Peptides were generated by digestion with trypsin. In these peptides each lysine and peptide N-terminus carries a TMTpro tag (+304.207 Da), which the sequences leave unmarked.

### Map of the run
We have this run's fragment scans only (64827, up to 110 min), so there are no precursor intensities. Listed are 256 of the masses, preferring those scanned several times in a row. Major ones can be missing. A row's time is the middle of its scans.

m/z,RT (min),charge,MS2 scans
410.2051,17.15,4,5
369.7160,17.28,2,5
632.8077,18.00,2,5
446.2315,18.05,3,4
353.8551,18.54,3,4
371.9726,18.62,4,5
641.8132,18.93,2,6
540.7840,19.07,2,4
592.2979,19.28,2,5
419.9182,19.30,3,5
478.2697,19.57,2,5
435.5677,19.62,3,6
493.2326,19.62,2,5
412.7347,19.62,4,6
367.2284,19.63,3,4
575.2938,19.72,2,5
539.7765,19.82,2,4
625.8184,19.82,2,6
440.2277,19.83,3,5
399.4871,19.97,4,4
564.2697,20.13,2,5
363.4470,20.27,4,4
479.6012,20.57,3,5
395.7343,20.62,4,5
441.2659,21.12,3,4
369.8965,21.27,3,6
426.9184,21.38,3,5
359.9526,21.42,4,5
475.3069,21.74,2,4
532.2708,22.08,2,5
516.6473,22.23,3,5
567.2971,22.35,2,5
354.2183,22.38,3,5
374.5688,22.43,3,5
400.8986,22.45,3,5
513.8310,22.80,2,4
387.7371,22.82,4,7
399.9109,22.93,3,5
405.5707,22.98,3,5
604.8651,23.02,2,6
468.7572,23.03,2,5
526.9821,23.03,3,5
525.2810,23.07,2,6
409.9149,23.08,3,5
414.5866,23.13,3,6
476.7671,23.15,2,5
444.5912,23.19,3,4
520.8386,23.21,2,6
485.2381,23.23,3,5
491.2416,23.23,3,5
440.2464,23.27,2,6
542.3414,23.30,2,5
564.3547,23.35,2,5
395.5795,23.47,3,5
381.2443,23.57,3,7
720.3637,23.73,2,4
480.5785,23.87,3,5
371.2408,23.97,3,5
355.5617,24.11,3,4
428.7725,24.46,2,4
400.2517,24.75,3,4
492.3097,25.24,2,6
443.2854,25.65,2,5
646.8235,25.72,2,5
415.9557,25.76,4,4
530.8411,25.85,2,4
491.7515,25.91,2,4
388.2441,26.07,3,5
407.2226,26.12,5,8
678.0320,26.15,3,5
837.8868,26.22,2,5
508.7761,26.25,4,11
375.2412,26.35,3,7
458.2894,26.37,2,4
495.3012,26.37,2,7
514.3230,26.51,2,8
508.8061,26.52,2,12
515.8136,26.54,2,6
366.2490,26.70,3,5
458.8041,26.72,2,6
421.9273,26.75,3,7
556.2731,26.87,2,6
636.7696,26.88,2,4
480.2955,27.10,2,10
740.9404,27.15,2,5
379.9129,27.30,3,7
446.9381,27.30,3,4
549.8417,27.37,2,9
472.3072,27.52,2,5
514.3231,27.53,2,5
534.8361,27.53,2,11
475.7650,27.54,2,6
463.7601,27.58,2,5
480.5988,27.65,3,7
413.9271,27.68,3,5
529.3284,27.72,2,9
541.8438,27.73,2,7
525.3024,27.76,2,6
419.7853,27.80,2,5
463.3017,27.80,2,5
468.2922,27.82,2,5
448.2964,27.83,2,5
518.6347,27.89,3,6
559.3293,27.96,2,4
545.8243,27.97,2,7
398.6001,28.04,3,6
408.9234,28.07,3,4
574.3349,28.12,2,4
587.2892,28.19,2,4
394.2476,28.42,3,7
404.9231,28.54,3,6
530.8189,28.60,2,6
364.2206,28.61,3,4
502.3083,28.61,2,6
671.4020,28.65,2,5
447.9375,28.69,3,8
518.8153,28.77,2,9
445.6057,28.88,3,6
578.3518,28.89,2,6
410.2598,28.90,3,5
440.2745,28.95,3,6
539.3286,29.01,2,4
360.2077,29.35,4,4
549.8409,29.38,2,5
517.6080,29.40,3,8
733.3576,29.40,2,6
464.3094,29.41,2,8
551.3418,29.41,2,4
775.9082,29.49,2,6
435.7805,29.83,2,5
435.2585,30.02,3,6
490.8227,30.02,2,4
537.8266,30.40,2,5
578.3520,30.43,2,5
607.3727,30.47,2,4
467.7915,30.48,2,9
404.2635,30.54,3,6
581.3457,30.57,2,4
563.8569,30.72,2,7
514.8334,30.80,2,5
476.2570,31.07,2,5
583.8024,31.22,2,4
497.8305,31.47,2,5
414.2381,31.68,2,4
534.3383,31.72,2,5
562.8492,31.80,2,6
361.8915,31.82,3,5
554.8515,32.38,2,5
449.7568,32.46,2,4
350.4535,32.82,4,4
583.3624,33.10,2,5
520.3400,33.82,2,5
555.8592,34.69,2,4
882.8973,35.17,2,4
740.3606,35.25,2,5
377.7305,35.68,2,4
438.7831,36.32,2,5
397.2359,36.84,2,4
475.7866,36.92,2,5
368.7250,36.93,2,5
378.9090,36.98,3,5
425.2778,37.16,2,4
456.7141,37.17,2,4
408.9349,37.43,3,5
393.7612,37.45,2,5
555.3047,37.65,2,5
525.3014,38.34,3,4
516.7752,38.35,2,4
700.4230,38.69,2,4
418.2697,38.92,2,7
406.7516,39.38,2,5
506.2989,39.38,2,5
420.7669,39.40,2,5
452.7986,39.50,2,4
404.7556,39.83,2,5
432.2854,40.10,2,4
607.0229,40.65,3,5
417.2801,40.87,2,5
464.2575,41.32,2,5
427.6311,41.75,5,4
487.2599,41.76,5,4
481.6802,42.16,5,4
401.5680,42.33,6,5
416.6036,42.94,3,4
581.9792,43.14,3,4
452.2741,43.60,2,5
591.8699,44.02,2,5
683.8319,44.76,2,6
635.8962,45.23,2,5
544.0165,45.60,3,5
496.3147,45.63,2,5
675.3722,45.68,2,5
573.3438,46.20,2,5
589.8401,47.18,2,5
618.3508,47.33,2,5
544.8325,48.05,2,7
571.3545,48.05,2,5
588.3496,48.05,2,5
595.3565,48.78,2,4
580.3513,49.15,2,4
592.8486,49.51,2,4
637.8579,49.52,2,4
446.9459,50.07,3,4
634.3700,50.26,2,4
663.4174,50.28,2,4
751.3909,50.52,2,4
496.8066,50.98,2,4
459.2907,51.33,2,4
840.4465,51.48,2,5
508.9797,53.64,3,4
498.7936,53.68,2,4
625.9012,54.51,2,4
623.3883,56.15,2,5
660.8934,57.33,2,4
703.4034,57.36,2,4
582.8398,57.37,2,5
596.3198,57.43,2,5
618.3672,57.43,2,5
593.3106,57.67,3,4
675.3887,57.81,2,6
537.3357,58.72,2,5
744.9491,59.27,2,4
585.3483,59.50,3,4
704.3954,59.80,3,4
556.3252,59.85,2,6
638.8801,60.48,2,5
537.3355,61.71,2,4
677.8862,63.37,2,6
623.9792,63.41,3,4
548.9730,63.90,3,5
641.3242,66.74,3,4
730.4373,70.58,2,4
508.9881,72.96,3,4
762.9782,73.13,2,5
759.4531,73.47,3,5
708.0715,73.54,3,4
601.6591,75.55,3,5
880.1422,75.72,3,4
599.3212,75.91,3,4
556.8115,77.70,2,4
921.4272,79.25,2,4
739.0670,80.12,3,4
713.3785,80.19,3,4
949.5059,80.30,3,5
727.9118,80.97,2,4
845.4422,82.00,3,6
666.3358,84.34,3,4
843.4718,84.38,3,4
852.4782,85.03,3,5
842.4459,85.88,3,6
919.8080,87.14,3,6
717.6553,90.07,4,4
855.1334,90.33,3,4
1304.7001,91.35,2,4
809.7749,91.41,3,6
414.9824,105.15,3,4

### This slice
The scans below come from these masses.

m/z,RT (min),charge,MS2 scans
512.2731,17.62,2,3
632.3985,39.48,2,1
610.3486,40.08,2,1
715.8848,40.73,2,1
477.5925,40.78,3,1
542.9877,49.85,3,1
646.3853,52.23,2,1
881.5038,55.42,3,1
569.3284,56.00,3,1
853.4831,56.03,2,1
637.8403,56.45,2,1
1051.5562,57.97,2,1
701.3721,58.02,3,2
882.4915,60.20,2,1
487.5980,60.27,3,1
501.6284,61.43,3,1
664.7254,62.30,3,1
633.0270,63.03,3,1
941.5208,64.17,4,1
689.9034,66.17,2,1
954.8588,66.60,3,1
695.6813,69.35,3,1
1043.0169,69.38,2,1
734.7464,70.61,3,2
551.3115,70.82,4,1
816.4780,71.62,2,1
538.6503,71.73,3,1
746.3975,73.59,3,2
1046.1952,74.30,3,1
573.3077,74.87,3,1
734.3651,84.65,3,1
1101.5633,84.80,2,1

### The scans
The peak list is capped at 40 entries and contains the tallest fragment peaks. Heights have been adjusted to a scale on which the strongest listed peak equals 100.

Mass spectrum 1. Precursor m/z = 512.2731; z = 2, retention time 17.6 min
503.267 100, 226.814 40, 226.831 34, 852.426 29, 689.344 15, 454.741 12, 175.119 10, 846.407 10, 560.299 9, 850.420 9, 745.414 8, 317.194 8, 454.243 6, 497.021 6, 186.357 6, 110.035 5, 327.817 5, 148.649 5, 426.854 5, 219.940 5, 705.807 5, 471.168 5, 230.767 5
What it could be: unidentified

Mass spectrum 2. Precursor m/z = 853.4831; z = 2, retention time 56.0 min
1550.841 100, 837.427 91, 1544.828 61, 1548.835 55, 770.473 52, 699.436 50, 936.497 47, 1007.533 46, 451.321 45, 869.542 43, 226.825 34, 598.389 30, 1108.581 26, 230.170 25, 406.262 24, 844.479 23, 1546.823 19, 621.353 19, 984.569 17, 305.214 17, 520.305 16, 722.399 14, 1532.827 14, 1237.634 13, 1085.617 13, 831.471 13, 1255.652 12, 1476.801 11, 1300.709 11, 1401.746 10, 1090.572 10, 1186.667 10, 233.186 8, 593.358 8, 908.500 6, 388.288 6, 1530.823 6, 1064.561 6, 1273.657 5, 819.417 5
What it could be: {"TNTTDVATFK": "99%"}
Ions assigned:
451.321: y1
598.389: y2
699.436: y3
770.473: y4
869.542: y5
984.569: y6
1085.617: y7
1186.667: y8
1300.709: y9
406.262: b1
520.305: b2
621.353: b3
722.399: b4
837.427: b5
936.497: b6
1007.533: b7
1108.581: b8
1255.652: b9
819.417: b5-18
1090.572: b8-18
1237.634: b9-18
593.358: a3
908.500: a6
844.479: precursor-18^2
305.214: cleaved tag

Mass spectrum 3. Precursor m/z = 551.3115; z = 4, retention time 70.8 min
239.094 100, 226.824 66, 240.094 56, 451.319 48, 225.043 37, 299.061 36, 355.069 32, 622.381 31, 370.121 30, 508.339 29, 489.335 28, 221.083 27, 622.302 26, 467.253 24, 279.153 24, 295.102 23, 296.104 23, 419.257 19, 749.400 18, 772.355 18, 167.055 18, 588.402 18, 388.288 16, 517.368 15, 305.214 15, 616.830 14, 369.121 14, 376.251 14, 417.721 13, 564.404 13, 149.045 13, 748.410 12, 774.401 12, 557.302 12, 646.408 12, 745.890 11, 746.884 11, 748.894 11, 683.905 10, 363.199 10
What it could be: {"ALVSADGLEYGTVGGGK": "90%"}
Ions assigned:
451.319: y1
508.339: y2
622.381: y4
376.251: b1
489.335: b2
588.402: b3
305.214: cleaved tag

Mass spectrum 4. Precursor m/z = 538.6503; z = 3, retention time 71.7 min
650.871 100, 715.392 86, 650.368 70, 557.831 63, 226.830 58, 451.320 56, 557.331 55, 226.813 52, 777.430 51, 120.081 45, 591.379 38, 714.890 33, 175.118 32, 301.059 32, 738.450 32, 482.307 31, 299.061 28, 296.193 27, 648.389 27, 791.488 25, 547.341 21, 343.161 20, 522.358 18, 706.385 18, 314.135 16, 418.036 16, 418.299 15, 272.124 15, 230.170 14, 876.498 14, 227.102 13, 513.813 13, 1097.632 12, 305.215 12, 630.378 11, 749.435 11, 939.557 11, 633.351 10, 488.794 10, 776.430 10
What it could be: {"LETEVFGT(-h2o)K": "90%"}
Ions assigned:
451.320: y1
591.379: y3
296.193: y3^2
738.450: y4
418.299: b1
547.341: b2
648.389: b3
777.430: b4
876.498: b5
630.378: b3-18
749.435: a4
120.081: immonium F
305.215: cleaved tag

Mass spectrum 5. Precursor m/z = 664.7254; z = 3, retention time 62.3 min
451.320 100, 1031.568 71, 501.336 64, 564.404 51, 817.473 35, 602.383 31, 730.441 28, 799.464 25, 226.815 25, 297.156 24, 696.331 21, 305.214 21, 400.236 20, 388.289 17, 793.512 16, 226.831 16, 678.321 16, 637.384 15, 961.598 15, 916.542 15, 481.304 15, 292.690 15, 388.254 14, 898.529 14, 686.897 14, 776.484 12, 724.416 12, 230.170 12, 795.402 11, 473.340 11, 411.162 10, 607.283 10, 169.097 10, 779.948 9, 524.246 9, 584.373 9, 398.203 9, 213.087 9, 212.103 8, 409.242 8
What it could be: {"PVTQSVDPAQTLK": "99%"}
Ions assigned:
451.320: y1
564.404: y2
793.512: y4
961.598: y6
481.304: y6^2
501.336: b2
602.383: b3
730.441: b4
817.473: b5
916.542: b6
1031.568: b7
776.484: y4-17
388.254: y4-18^2
686.897: y10-18^2
584.373: b3-18
799.464: b5-18
898.529: b6-18
473.340: a2
169.097: internal-PA
213.087: internal-DP
297.156: internal-PAQ
398.203: internal-PAQT
305.214: cleaved tag

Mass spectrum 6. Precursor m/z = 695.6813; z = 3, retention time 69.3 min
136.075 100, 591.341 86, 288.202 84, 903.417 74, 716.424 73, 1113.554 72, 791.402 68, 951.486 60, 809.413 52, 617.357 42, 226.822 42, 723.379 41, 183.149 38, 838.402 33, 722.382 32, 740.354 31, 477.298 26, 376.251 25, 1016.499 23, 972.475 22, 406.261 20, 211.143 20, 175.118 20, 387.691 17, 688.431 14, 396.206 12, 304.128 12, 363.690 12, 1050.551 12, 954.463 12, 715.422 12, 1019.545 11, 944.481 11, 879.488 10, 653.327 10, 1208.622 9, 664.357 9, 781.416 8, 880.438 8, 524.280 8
What it could be: {"TANMSYPIYSSYDIR": "99%"}
Ions assigned:
175.118: y1
288.202: y2
653.327: y5
740.354: y6
903.417: y7
1016.499: y8
1113.554: y9
406.261: b1
477.298: b2
591.341: b3
722.382: b4
809.413: b5
972.475: b6
791.402: b5-18
954.463: b6-18
781.416: a5
944.481: a6
183.149: internal-PI-28
211.143: internal-PI
136.075: immonium Y
Probably co-isolated: APSGVYGTVIDAQVYSR/3 at m/z 696.37, with y4 524.280, b4 617.357, b5 716.424, y6 723.379, y7 838.402, b6 879.488, y8 951.486, y9 1050.551, y11 1208.622

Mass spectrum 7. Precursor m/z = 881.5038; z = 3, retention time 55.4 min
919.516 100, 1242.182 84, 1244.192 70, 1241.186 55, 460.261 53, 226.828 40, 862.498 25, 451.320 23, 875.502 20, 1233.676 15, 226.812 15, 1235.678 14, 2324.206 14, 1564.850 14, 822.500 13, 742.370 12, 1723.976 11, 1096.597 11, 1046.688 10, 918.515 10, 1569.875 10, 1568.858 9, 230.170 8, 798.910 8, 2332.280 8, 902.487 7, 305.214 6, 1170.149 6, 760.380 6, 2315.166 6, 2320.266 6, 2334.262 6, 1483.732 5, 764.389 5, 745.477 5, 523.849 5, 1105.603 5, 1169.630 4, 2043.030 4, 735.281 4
What it could be: {"TLREN(deam)GTYNEIYKK": "35%"}
Ions assigned:
451.320: y1
1046.688: y3
523.849: y3^2
1723.976: y9
862.498: y9^2
919.516: b5
460.261: b5^2
1483.732: b10
742.370: b10^2
798.910: b11^2
1096.597: b13^2
902.487: b5-17
875.502: precursor-18^3
305.214: cleaved tag

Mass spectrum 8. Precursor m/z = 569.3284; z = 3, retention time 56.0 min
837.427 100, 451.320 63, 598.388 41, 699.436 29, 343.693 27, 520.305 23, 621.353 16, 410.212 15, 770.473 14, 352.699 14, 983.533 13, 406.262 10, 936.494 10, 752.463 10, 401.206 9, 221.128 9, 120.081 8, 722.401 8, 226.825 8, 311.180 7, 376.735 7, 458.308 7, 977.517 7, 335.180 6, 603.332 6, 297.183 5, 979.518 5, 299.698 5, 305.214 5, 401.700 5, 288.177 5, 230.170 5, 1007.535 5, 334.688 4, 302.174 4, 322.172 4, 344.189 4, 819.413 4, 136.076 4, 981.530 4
Same neutral mass as scan 2, at another charge and at about the same time. Shared peaks include that scan's b4, b5, b6, b7, y1, y2, y3 and y4.
What it could be: {"TNTTDVATFK": "90%"}
Ions assigned:
451.320: y1
598.388: y2
299.698: y2^2
699.436: y3
770.473: y4
406.262: b1
520.305: b2
621.353: b3
722.401: b4
837.427: b5
936.494: b6
1007.535: b7
752.463: y4-18
376.735: y4-18^2
819.413: b5-18
120.081: immonium F
305.214: cleaved tag

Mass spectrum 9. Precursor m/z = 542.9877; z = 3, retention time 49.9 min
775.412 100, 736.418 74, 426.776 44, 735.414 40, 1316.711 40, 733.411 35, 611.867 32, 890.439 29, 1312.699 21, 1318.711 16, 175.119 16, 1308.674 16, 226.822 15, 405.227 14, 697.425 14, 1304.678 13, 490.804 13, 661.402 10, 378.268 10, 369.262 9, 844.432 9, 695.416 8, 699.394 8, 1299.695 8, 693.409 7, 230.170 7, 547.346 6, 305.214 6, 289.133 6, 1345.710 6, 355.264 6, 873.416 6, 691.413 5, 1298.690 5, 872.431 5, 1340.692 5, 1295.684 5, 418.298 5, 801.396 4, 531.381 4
What it could be: {"KN(deam)QLEVMR": "99%"}
Ions assigned:
175.119: y1
405.227: y3
775.412: y6
890.439: y7
369.262: b1^2
426.776: b2^2
490.804: b3^2
547.346: b4^2
611.867: b5^2
661.402: b6^2
289.133: y2-17
872.431: y7-18
873.416: y7-17
305.214: cleaved tag

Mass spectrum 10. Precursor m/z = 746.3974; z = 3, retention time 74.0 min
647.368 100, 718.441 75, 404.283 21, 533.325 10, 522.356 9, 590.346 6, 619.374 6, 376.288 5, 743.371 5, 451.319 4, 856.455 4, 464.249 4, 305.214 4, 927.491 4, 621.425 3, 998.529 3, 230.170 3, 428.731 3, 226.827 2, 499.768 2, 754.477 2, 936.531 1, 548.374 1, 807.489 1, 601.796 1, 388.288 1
What it could be: {"YGSMIAAM(ox)GVEDAVAK": "70%", "YGSMLAAM(ox)GVEDAVAK": "20%"}
Leucine and isoleucine cannot be told apart here.
Ions assigned, assuming the first:
451.319: y1
522.356: y2
621.425: y3
807.489: y5
936.531: y6
743.371: b4
856.455: b5
927.491: b6
998.529: b7
305.214: cleaved tag

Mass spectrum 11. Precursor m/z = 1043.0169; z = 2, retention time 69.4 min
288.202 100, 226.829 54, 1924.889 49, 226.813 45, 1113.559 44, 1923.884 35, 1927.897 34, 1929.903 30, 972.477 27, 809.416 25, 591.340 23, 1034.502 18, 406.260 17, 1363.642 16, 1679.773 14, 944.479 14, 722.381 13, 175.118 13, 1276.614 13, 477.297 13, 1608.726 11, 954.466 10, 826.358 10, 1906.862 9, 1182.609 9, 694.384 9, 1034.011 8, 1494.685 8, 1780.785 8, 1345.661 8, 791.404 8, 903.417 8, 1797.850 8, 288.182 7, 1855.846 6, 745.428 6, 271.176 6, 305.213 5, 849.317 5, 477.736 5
The same neutral mass as scan 6, at another charge and at about the same time. Shared peaks include scan 6's b3, b4, b5, b6, y1, y2, y7 and y9.
What it could be: {"TANMSYPIYSSYDIR": "99%"}
Ions assigned:
175.118: y1
288.202: y2
903.417: y7
1113.559: y9
1276.614: y10
1363.642: y11
1494.685: y12
1608.726: y13
1679.773: y14
406.260: b1
477.297: b2
591.340: b3
722.381: b4
809.416: b5
972.477: b6
1182.609: b8
1345.661: b9
271.176: y2-17
791.404: b5-18
954.466: b6-18
1780.785: b13-17
694.384: a4
944.479: a6
1034.011: precursor-18^2
1034.502: precursor-17^2
305.213: cleaved tag

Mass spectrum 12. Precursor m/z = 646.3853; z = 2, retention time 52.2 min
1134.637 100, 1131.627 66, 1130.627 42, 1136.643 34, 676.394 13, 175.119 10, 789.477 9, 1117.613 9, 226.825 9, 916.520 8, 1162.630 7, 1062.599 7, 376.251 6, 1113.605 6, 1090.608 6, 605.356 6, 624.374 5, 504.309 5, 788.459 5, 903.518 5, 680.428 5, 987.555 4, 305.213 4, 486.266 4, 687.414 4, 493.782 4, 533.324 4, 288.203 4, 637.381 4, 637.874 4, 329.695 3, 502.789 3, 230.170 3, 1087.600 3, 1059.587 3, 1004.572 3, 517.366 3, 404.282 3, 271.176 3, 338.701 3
What it could be: {"AQTALNTLR": "99%"}
Ions assigned:
175.119: y1
288.203: y2
687.414: y6
788.459: y7
916.520: y8
376.251: b1
504.309: b2
605.356: b3
676.394: b4
789.477: b5
903.518: b6
1004.572: b7
271.176: y2-17
486.266: y4-17
637.381: precursor-18^2
637.874: precursor-17^2
305.213: cleaved tag

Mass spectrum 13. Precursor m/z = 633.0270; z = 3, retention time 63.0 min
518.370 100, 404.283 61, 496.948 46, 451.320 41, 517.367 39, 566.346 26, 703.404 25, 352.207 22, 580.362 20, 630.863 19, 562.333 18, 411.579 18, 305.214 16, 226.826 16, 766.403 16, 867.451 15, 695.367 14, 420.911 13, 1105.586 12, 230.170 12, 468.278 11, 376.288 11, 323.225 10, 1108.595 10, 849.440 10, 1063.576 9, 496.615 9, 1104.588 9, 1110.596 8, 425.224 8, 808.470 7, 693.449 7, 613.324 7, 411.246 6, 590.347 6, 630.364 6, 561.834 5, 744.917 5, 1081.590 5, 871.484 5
What it could be: {"GEGFATLTIHDK": "99%"}
Ions assigned:
451.320: y1
566.346: y2
703.404: y3
352.207: y3^2
695.367: b4
766.403: b5
867.451: b6
1081.590: b8
849.440: b6-18
1063.576: b8-18
305.214: cleaved tag

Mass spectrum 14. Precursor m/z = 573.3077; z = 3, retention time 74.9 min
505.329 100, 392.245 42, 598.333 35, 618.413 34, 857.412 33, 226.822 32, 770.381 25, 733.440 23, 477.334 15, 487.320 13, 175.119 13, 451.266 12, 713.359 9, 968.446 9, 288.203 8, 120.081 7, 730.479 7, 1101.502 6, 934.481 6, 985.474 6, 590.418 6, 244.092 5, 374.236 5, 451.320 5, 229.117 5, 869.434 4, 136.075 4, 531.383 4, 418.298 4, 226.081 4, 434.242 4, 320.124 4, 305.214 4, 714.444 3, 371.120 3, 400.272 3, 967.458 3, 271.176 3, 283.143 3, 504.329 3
What it could be: {"SLIDQSGDFYLR": "99%"}
Ions assigned:
175.119: y1
288.203: y2
451.266: y3
598.333: y4
713.359: y5
770.381: y6
857.412: y7
985.474: y8
392.245: b1
505.329: b2
618.413: b3
733.440: b4
271.176: y2-17
434.242: y3-17
967.458: y8-18
968.446: y8-17
487.320: b2-18
477.334: a2
590.418: a3
229.117: internal-ID
244.092: internal-DQ
320.124: internal-GDF
120.081: immonium F
136.075: immonium Y
305.214: cleaved tag

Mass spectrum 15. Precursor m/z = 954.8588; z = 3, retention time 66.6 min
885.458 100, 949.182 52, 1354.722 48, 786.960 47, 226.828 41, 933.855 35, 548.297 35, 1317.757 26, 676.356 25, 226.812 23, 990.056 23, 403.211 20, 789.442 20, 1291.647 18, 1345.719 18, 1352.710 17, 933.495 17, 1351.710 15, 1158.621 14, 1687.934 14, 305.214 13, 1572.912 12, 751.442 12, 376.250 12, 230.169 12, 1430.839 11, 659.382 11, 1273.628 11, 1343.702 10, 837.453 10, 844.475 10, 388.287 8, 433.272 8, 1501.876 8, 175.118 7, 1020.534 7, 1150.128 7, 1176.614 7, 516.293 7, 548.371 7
What it could be: {"NQEISVALVGYTNAGKSSLM(ox)R": "40%"}
Ions assigned:
175.118: y1
1158.621: y19^2
676.356: b3
789.442: b4
1150.128: y19-17^2
949.182: precursor-17^3
305.214: cleaved tag

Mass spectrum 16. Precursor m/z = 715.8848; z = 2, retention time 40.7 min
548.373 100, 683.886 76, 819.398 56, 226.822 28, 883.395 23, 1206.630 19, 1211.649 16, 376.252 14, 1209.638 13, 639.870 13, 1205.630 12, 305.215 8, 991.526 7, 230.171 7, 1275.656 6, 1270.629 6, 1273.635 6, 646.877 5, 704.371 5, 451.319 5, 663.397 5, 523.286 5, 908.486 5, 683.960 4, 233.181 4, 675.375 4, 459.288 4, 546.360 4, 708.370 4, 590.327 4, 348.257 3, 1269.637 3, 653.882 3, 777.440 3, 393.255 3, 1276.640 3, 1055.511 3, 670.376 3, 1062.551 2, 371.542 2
What it could be: {"AM(ox)MNDPK": "99%"}
Ions assigned:
451.319: y1
548.373: y2
663.397: y3
777.440: y4
908.486: y5
1055.511: y6
376.252: b1
523.286: b2
883.395: b5
459.288: b2-64
590.327: b3-64
704.371: b4-64
819.398: b5-64
348.257: a1
683.886: precursor-64^2
305.215: cleaved tag

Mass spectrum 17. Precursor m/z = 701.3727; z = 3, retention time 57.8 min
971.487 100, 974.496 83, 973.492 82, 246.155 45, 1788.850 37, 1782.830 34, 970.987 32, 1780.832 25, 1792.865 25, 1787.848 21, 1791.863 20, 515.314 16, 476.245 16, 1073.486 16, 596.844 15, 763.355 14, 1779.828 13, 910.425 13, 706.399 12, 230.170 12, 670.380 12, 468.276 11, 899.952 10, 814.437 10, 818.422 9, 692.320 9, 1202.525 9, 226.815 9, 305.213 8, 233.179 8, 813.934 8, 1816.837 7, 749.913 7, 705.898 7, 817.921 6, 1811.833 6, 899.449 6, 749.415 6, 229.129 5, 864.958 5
What it could be: {"YKEYFASETEAR": "99%"}
Ions assigned:
246.155: y2
476.245: y4
692.320: y6
763.355: y7
910.425: y8
1073.486: y9
1202.525: y10
817.921: y11^2
468.276: b1
515.314: b3^2
596.844: b4^2
670.380: b5^2
705.898: b6^2
749.415: b7^2
813.934: b8^2
229.129: y2-17
305.213: cleaved tag
749.913: b7^2 M+1
814.437: b8^2 M+1
818.422: y11^2 M+1

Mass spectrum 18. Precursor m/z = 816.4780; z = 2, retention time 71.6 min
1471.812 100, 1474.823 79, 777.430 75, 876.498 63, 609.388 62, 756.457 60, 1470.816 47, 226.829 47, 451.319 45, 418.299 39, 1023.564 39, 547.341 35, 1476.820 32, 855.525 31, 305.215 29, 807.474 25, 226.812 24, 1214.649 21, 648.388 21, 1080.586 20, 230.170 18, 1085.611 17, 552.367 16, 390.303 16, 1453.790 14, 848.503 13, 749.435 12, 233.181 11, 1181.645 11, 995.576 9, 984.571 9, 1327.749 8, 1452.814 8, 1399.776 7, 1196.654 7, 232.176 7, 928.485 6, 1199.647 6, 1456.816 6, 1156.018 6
Against scan 4, the neutral mass is about 18.01 Da heavier. Shared peaks include that scan's b1, b2, b3, b4, b5 and y1. Shifted by that mass: scan 4's y3 to 609.388, y4 to 756.457.
What it could be: {"LETEVFGTK": "99%"}
Ions assigned:
451.319: y1
552.367: y2
609.388: y3
756.457: y4
855.525: y5
984.571: y6
1085.611: y7
1214.649: y8
418.299: b1
547.341: b2
648.388: b3
777.430: b4
876.498: b5
1023.564: b6
1080.586: b7
1181.645: b8
1196.654: y8-18
390.303: a1
749.435: a4
848.503: a5
995.576: a6
807.474: precursor-18^2
305.215: cleaved tag

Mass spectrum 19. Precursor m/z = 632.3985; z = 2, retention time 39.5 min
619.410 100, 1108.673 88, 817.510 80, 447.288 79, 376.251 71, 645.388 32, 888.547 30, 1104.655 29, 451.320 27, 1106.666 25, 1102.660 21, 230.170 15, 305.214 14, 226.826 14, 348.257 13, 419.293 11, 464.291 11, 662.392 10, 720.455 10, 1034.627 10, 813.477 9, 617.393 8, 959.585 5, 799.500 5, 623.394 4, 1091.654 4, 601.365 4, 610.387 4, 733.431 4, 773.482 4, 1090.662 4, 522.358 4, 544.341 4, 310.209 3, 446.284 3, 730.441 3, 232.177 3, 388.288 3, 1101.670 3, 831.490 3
What it could be: {"AAPTPAK": "90%"}
Ions assigned:
451.320: y1
522.358: y2
619.410: y3
720.455: y4
817.510: y5
888.547: y6
376.251: b1
447.288: b2
544.341: b3
645.388: b4
813.477: b6
799.500: y5-18
348.257: a1
419.293: a2
617.393: a4
623.394: precursor-18^2
305.214: cleaved tag

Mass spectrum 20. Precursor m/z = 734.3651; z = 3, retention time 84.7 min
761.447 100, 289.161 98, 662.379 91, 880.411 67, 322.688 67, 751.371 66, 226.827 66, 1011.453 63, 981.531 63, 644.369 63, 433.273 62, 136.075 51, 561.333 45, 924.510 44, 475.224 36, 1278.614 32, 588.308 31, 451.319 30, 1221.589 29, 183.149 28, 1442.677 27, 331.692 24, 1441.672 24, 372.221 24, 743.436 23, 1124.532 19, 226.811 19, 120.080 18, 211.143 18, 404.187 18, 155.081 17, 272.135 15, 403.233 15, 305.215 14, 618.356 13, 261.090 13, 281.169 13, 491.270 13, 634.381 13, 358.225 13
What it could be: no peptide assigned

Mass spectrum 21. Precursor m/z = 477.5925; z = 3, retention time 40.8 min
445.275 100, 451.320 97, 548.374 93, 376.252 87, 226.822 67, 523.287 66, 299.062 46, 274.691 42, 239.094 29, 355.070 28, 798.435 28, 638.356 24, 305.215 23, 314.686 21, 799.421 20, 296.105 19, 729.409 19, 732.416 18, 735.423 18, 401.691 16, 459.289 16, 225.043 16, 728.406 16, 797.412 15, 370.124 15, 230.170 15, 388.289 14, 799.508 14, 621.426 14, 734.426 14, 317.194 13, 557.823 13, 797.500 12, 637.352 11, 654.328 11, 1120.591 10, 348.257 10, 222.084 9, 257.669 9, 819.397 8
Same neutral mass as scan 16, in a different charge state and at about the same time. Shared peaks include that scan's b1, b2, y1 and y2.
What it could be: {"AM(ox)MNDPK": "98%"}
Ions assigned:
451.320: y1
548.374: y2
274.691: y2^2
376.252: b1
523.287: b2
654.328: b3
459.289: b2-64
819.397: b5-64
348.257: a1
305.215: cleaved tag

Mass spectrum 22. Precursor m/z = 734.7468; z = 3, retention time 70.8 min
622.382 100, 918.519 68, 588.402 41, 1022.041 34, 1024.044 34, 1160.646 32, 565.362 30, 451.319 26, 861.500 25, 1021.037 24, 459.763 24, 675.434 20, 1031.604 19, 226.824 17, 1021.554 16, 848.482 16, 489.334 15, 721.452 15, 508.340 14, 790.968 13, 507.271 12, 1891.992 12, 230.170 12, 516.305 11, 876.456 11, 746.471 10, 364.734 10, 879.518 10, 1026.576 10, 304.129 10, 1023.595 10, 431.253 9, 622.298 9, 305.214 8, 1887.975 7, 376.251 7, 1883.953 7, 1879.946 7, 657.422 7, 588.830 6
The same neutral mass as scan 3, in a different charge state and at about the same time. Recurring here: scan 3's b1, b2, b3, y1, y2 and y4.
What it could be: {"ALVSADGLEYGTVGGGK": "99%"}
Ions assigned:
451.319: y1
508.340: y2
565.362: y3
622.382: y4
721.452: y5
879.518: y7
376.251: b1
489.334: b2
588.402: b3
675.434: b4
746.471: b5
861.500: b6
918.519: b7
1031.604: b8
1160.646: b9
657.422: b4-18
305.214: cleaved tag

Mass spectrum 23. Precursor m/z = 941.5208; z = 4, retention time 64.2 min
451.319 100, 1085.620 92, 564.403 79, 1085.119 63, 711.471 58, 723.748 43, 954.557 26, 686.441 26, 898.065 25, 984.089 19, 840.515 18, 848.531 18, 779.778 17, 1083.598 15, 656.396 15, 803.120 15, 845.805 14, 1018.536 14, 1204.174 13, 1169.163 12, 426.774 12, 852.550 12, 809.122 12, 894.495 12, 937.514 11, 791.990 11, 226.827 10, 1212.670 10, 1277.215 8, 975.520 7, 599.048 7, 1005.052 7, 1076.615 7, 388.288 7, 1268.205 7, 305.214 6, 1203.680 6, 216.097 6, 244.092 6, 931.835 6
What it could be: {"KDSKPNIVGDSDPASQQENEFLK": "99%"}
Ions assigned:
451.319: y1
564.403: y2
711.471: y3
840.515: y4
954.557: y5
1083.598: y6
852.550: b2
426.774: b2^2
686.441: b4^2
791.990: b6^2
848.531: b7^2
898.065: b8^2
599.048: b8^3
984.089: b10^2
656.396: b10^3
1085.119: b12^2
723.748: b12^3
1169.163: b14^2
779.778: b14^3
1212.670: b15^2
1076.615: b12-17^2
1203.680: b15-18^2
1204.174: b15-17^2
1268.205: b16-17^2
216.097: internal-SQ
244.092: internal-EN
305.214: cleaved tag
1085.620: b12^2 M+1

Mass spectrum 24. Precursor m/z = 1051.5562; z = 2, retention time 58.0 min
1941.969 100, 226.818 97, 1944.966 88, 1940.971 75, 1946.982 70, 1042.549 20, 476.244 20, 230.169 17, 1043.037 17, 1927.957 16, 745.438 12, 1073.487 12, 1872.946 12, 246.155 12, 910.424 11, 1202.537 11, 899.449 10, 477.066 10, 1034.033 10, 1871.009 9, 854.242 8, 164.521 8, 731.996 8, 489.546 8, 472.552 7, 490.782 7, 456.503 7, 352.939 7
The same neutral mass as scan 17, in a different charge state and at about the same time. Recurring here: that scan's y2, y4, y8, y9 and y10.
What it could be: {"YKEYFASETEAR": "99%"}
Ions assigned:
246.155: y2
476.244: y4
910.424: y8
1073.487: y9
1202.537: y10
1042.549: precursor-18^2
1043.037: precursor-17^2

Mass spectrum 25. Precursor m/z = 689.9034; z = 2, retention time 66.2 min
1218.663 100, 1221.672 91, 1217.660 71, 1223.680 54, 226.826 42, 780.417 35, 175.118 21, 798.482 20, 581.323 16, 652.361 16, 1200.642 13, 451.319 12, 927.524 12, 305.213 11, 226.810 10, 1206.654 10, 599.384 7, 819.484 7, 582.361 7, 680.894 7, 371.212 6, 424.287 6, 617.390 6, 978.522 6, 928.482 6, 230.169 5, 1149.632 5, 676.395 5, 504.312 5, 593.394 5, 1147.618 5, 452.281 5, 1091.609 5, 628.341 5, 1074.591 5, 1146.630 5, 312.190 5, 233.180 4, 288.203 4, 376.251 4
What it could be: {"FEAQPTLLR": "99%"}
Ions assigned:
175.118: y1
288.203: y2
599.384: y5
798.482: y7
927.524: y8
452.281: b1
581.323: b2
652.361: b3
780.417: b4
978.522: b6
1091.609: b7
582.361: y5-17
1074.591: b7-17
424.287: a1
680.894: precursor-18^2
312.190: internal-PTL
305.213: cleaved tag

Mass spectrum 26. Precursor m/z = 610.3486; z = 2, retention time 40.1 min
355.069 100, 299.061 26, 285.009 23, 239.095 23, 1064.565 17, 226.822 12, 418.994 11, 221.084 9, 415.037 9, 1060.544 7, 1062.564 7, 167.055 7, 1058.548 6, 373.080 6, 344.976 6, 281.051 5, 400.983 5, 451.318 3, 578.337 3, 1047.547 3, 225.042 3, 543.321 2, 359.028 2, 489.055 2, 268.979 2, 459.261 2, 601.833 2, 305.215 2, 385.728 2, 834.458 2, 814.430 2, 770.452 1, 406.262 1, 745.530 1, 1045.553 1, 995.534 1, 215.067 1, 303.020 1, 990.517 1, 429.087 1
What it could be: {"THLNFQR": "45%", "THINFQR": "45%"}
Leucine and isoleucine cannot be told apart here.
Ions assigned, assuming the first:
814.430: y6
406.262: b1
543.321: b2
770.452: b4
385.728: b4^2
459.261: b5^2
601.833: precursor-17^2
305.215: cleaved tag

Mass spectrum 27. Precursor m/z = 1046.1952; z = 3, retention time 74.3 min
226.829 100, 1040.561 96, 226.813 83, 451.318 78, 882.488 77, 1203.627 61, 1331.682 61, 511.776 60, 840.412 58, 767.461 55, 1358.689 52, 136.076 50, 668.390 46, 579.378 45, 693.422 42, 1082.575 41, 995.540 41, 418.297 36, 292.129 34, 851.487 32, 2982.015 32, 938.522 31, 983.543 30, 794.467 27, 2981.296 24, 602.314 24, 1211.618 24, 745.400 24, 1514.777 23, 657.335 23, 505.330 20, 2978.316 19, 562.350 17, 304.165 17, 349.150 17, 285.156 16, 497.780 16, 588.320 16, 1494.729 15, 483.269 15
What it could be: {"ISYVDTGYQYQGVFESGSGTNQK": "99%"}
Ions assigned:
451.318: y1
579.378: y2
693.422: y3
794.467: y4
851.487: y5
938.522: y6
995.540: y7
1082.575: y8
1211.618: y9
1358.689: y10
1514.777: y12
418.297: b1
505.330: b2
668.390: b3
767.461: b4
882.488: b5
983.543: b6
1040.561: b7
1203.627: b8
1331.682: b9
1494.729: b10
562.350: y2-17
285.156: internal-QGV
292.129: internal-YQ
304.165: internal-GVF
349.150: internal-GYQ
136.076: immonium Y

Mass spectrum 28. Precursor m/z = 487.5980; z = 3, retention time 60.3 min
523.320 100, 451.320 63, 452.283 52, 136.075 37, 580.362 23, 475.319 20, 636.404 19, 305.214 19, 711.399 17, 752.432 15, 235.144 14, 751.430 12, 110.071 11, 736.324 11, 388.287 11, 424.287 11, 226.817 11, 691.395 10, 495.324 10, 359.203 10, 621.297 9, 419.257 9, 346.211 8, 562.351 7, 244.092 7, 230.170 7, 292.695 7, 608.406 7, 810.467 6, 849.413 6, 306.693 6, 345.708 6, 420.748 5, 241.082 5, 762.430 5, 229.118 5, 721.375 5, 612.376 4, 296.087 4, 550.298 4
What it could be: {"LGHLDFDSPR": "90%"}
Ions assigned:
359.203: y3
621.297: y5
736.324: y6
849.413: y7
475.319: b2
612.376: b3
306.693: b3^2
420.748: b5^2
110.071: immonium H
305.214: cleaved tag

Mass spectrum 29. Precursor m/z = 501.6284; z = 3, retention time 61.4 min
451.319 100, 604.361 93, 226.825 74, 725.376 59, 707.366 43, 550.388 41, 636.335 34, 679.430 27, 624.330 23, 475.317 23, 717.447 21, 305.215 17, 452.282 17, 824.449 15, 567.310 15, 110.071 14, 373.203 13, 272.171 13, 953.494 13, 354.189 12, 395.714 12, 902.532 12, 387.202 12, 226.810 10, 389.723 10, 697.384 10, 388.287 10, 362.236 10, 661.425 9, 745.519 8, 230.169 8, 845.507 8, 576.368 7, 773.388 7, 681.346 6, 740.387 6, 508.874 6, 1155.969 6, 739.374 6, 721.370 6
What it could be: {"FDGTVEVK": "99%"}
Ions assigned:
451.319: y1
550.388: y2
679.430: y3
452.282: b1
567.310: b2
624.330: b3
725.376: b4
824.449: b5
953.494: b6
661.425: y3-18
707.366: b4-18
697.384: a4
305.215: cleaved tag

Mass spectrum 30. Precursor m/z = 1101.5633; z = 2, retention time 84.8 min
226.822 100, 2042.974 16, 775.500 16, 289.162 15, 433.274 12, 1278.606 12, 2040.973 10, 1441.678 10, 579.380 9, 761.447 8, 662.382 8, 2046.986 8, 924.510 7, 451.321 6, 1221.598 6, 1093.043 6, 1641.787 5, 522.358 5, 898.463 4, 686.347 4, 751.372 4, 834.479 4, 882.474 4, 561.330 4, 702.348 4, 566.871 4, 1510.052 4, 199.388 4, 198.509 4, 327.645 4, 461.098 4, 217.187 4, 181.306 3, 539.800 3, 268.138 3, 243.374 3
What it could be: {"QQTVYGPLMEYIADNR": "99%"}
Ions assigned:
289.162: y2
751.372: y6
1221.598: y10
1278.606: y11
1441.678: y12
1641.787: y14
433.274: b1
561.330: b2
662.382: b3
761.447: b4
924.510: b5
1093.043: precursor-17^2

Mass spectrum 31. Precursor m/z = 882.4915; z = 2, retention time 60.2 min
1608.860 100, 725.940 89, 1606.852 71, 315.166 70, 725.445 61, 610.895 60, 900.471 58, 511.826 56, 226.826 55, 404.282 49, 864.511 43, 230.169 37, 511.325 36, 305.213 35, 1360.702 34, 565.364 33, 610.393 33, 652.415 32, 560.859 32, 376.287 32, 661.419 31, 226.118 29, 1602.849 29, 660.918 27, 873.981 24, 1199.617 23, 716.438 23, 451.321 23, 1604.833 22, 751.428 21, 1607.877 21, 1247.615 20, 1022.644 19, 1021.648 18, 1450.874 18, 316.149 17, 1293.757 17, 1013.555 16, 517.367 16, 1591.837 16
What it could be: {"VLNN(-nh3)GDLGENK": "35%", "VLN(-nh3)NGDLGENK": "35%"}
Localization is not certain.
Ions assigned, assuming the first:
451.321: y1
565.364: y2
751.428: y4
864.511: y5
1247.615: y9
1360.702: y10
404.282: b1
517.367: b2
900.471: b6
1013.555: b7
1199.617: b9
376.287: a1
873.981: precursor-17^2
305.213: cleaved tag

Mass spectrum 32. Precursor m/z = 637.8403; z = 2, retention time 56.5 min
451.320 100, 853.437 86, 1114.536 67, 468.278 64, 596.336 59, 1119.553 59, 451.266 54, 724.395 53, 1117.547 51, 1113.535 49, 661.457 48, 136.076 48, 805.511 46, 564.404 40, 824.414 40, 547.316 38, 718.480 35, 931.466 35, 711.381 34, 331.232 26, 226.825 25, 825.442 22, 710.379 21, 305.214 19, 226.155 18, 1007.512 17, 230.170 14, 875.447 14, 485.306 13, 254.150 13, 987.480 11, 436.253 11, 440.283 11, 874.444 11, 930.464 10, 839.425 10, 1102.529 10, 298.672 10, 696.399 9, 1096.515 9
What it could be: {"MVSSDYLR": "90%"}
Ions assigned:
451.266: y3
839.425: y7
436.253: b1
824.414: b5
987.480: b6
136.076: immonium Y
305.214: cleaved tag
Probably co-isolated: YQQEPGVSGPLK/3 at m/z 637.70, with y1 451.320, y2 564.404, b2 596.336, y3 661.457, y4 718.480, b3 724.395, y5 805.511, b4 853.437, b6 1007.512

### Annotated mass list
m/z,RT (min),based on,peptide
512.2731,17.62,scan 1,unassigned
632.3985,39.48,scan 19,AAPTPAK
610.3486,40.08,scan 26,THLNFQR (I or L uncertain)
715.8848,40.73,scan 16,AM(ox)MNDPK
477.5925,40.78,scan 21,AM(ox)MNDPK
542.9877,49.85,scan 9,KN(deam)QLEVMR
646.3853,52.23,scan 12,AQTALNTLR
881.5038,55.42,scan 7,TLREN(deam)GTYNEIYKK (only a guess)
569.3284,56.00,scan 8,TNTTDVATFK
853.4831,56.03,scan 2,TNTTDVATFK
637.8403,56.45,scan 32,MVSSDYLR
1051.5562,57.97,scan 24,YKEYFASETEAR
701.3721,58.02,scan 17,YKEYFASETEAR
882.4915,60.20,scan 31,VLNN(-nh3)GDLGENK (only a guess)
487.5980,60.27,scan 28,LGHLDFDSPR
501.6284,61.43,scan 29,FDGTVEVK
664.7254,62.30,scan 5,PVTQSVDPAQTLK
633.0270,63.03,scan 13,GEGFATLTIHDK
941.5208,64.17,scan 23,KDSKPNIVGDSDPASQQENEFLK
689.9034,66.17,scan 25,FEAQPTLLR
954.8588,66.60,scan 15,NQEISVALVGYTNAGKSSLM(ox)R (only a guess)
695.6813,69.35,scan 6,TANMSYPIYSSYDIR
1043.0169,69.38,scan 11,TANMSYPIYSSYDIR
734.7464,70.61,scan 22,ALVSADGLEYGTVGGGK
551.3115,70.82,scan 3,ALVSADGLEYGTVGGGK
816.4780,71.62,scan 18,LETEVFGTK
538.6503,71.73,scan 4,LETEVFGT(-h2o)K
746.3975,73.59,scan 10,YGSMIAAM(ox)GVEDAVAK (I or L uncertain)
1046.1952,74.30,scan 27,ISYVDTGYQYQGVFESGSGTNQK
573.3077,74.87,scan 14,SLIDQSGDFYLR
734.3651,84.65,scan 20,unassigned
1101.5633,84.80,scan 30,QQTVYGPLMEYIADNR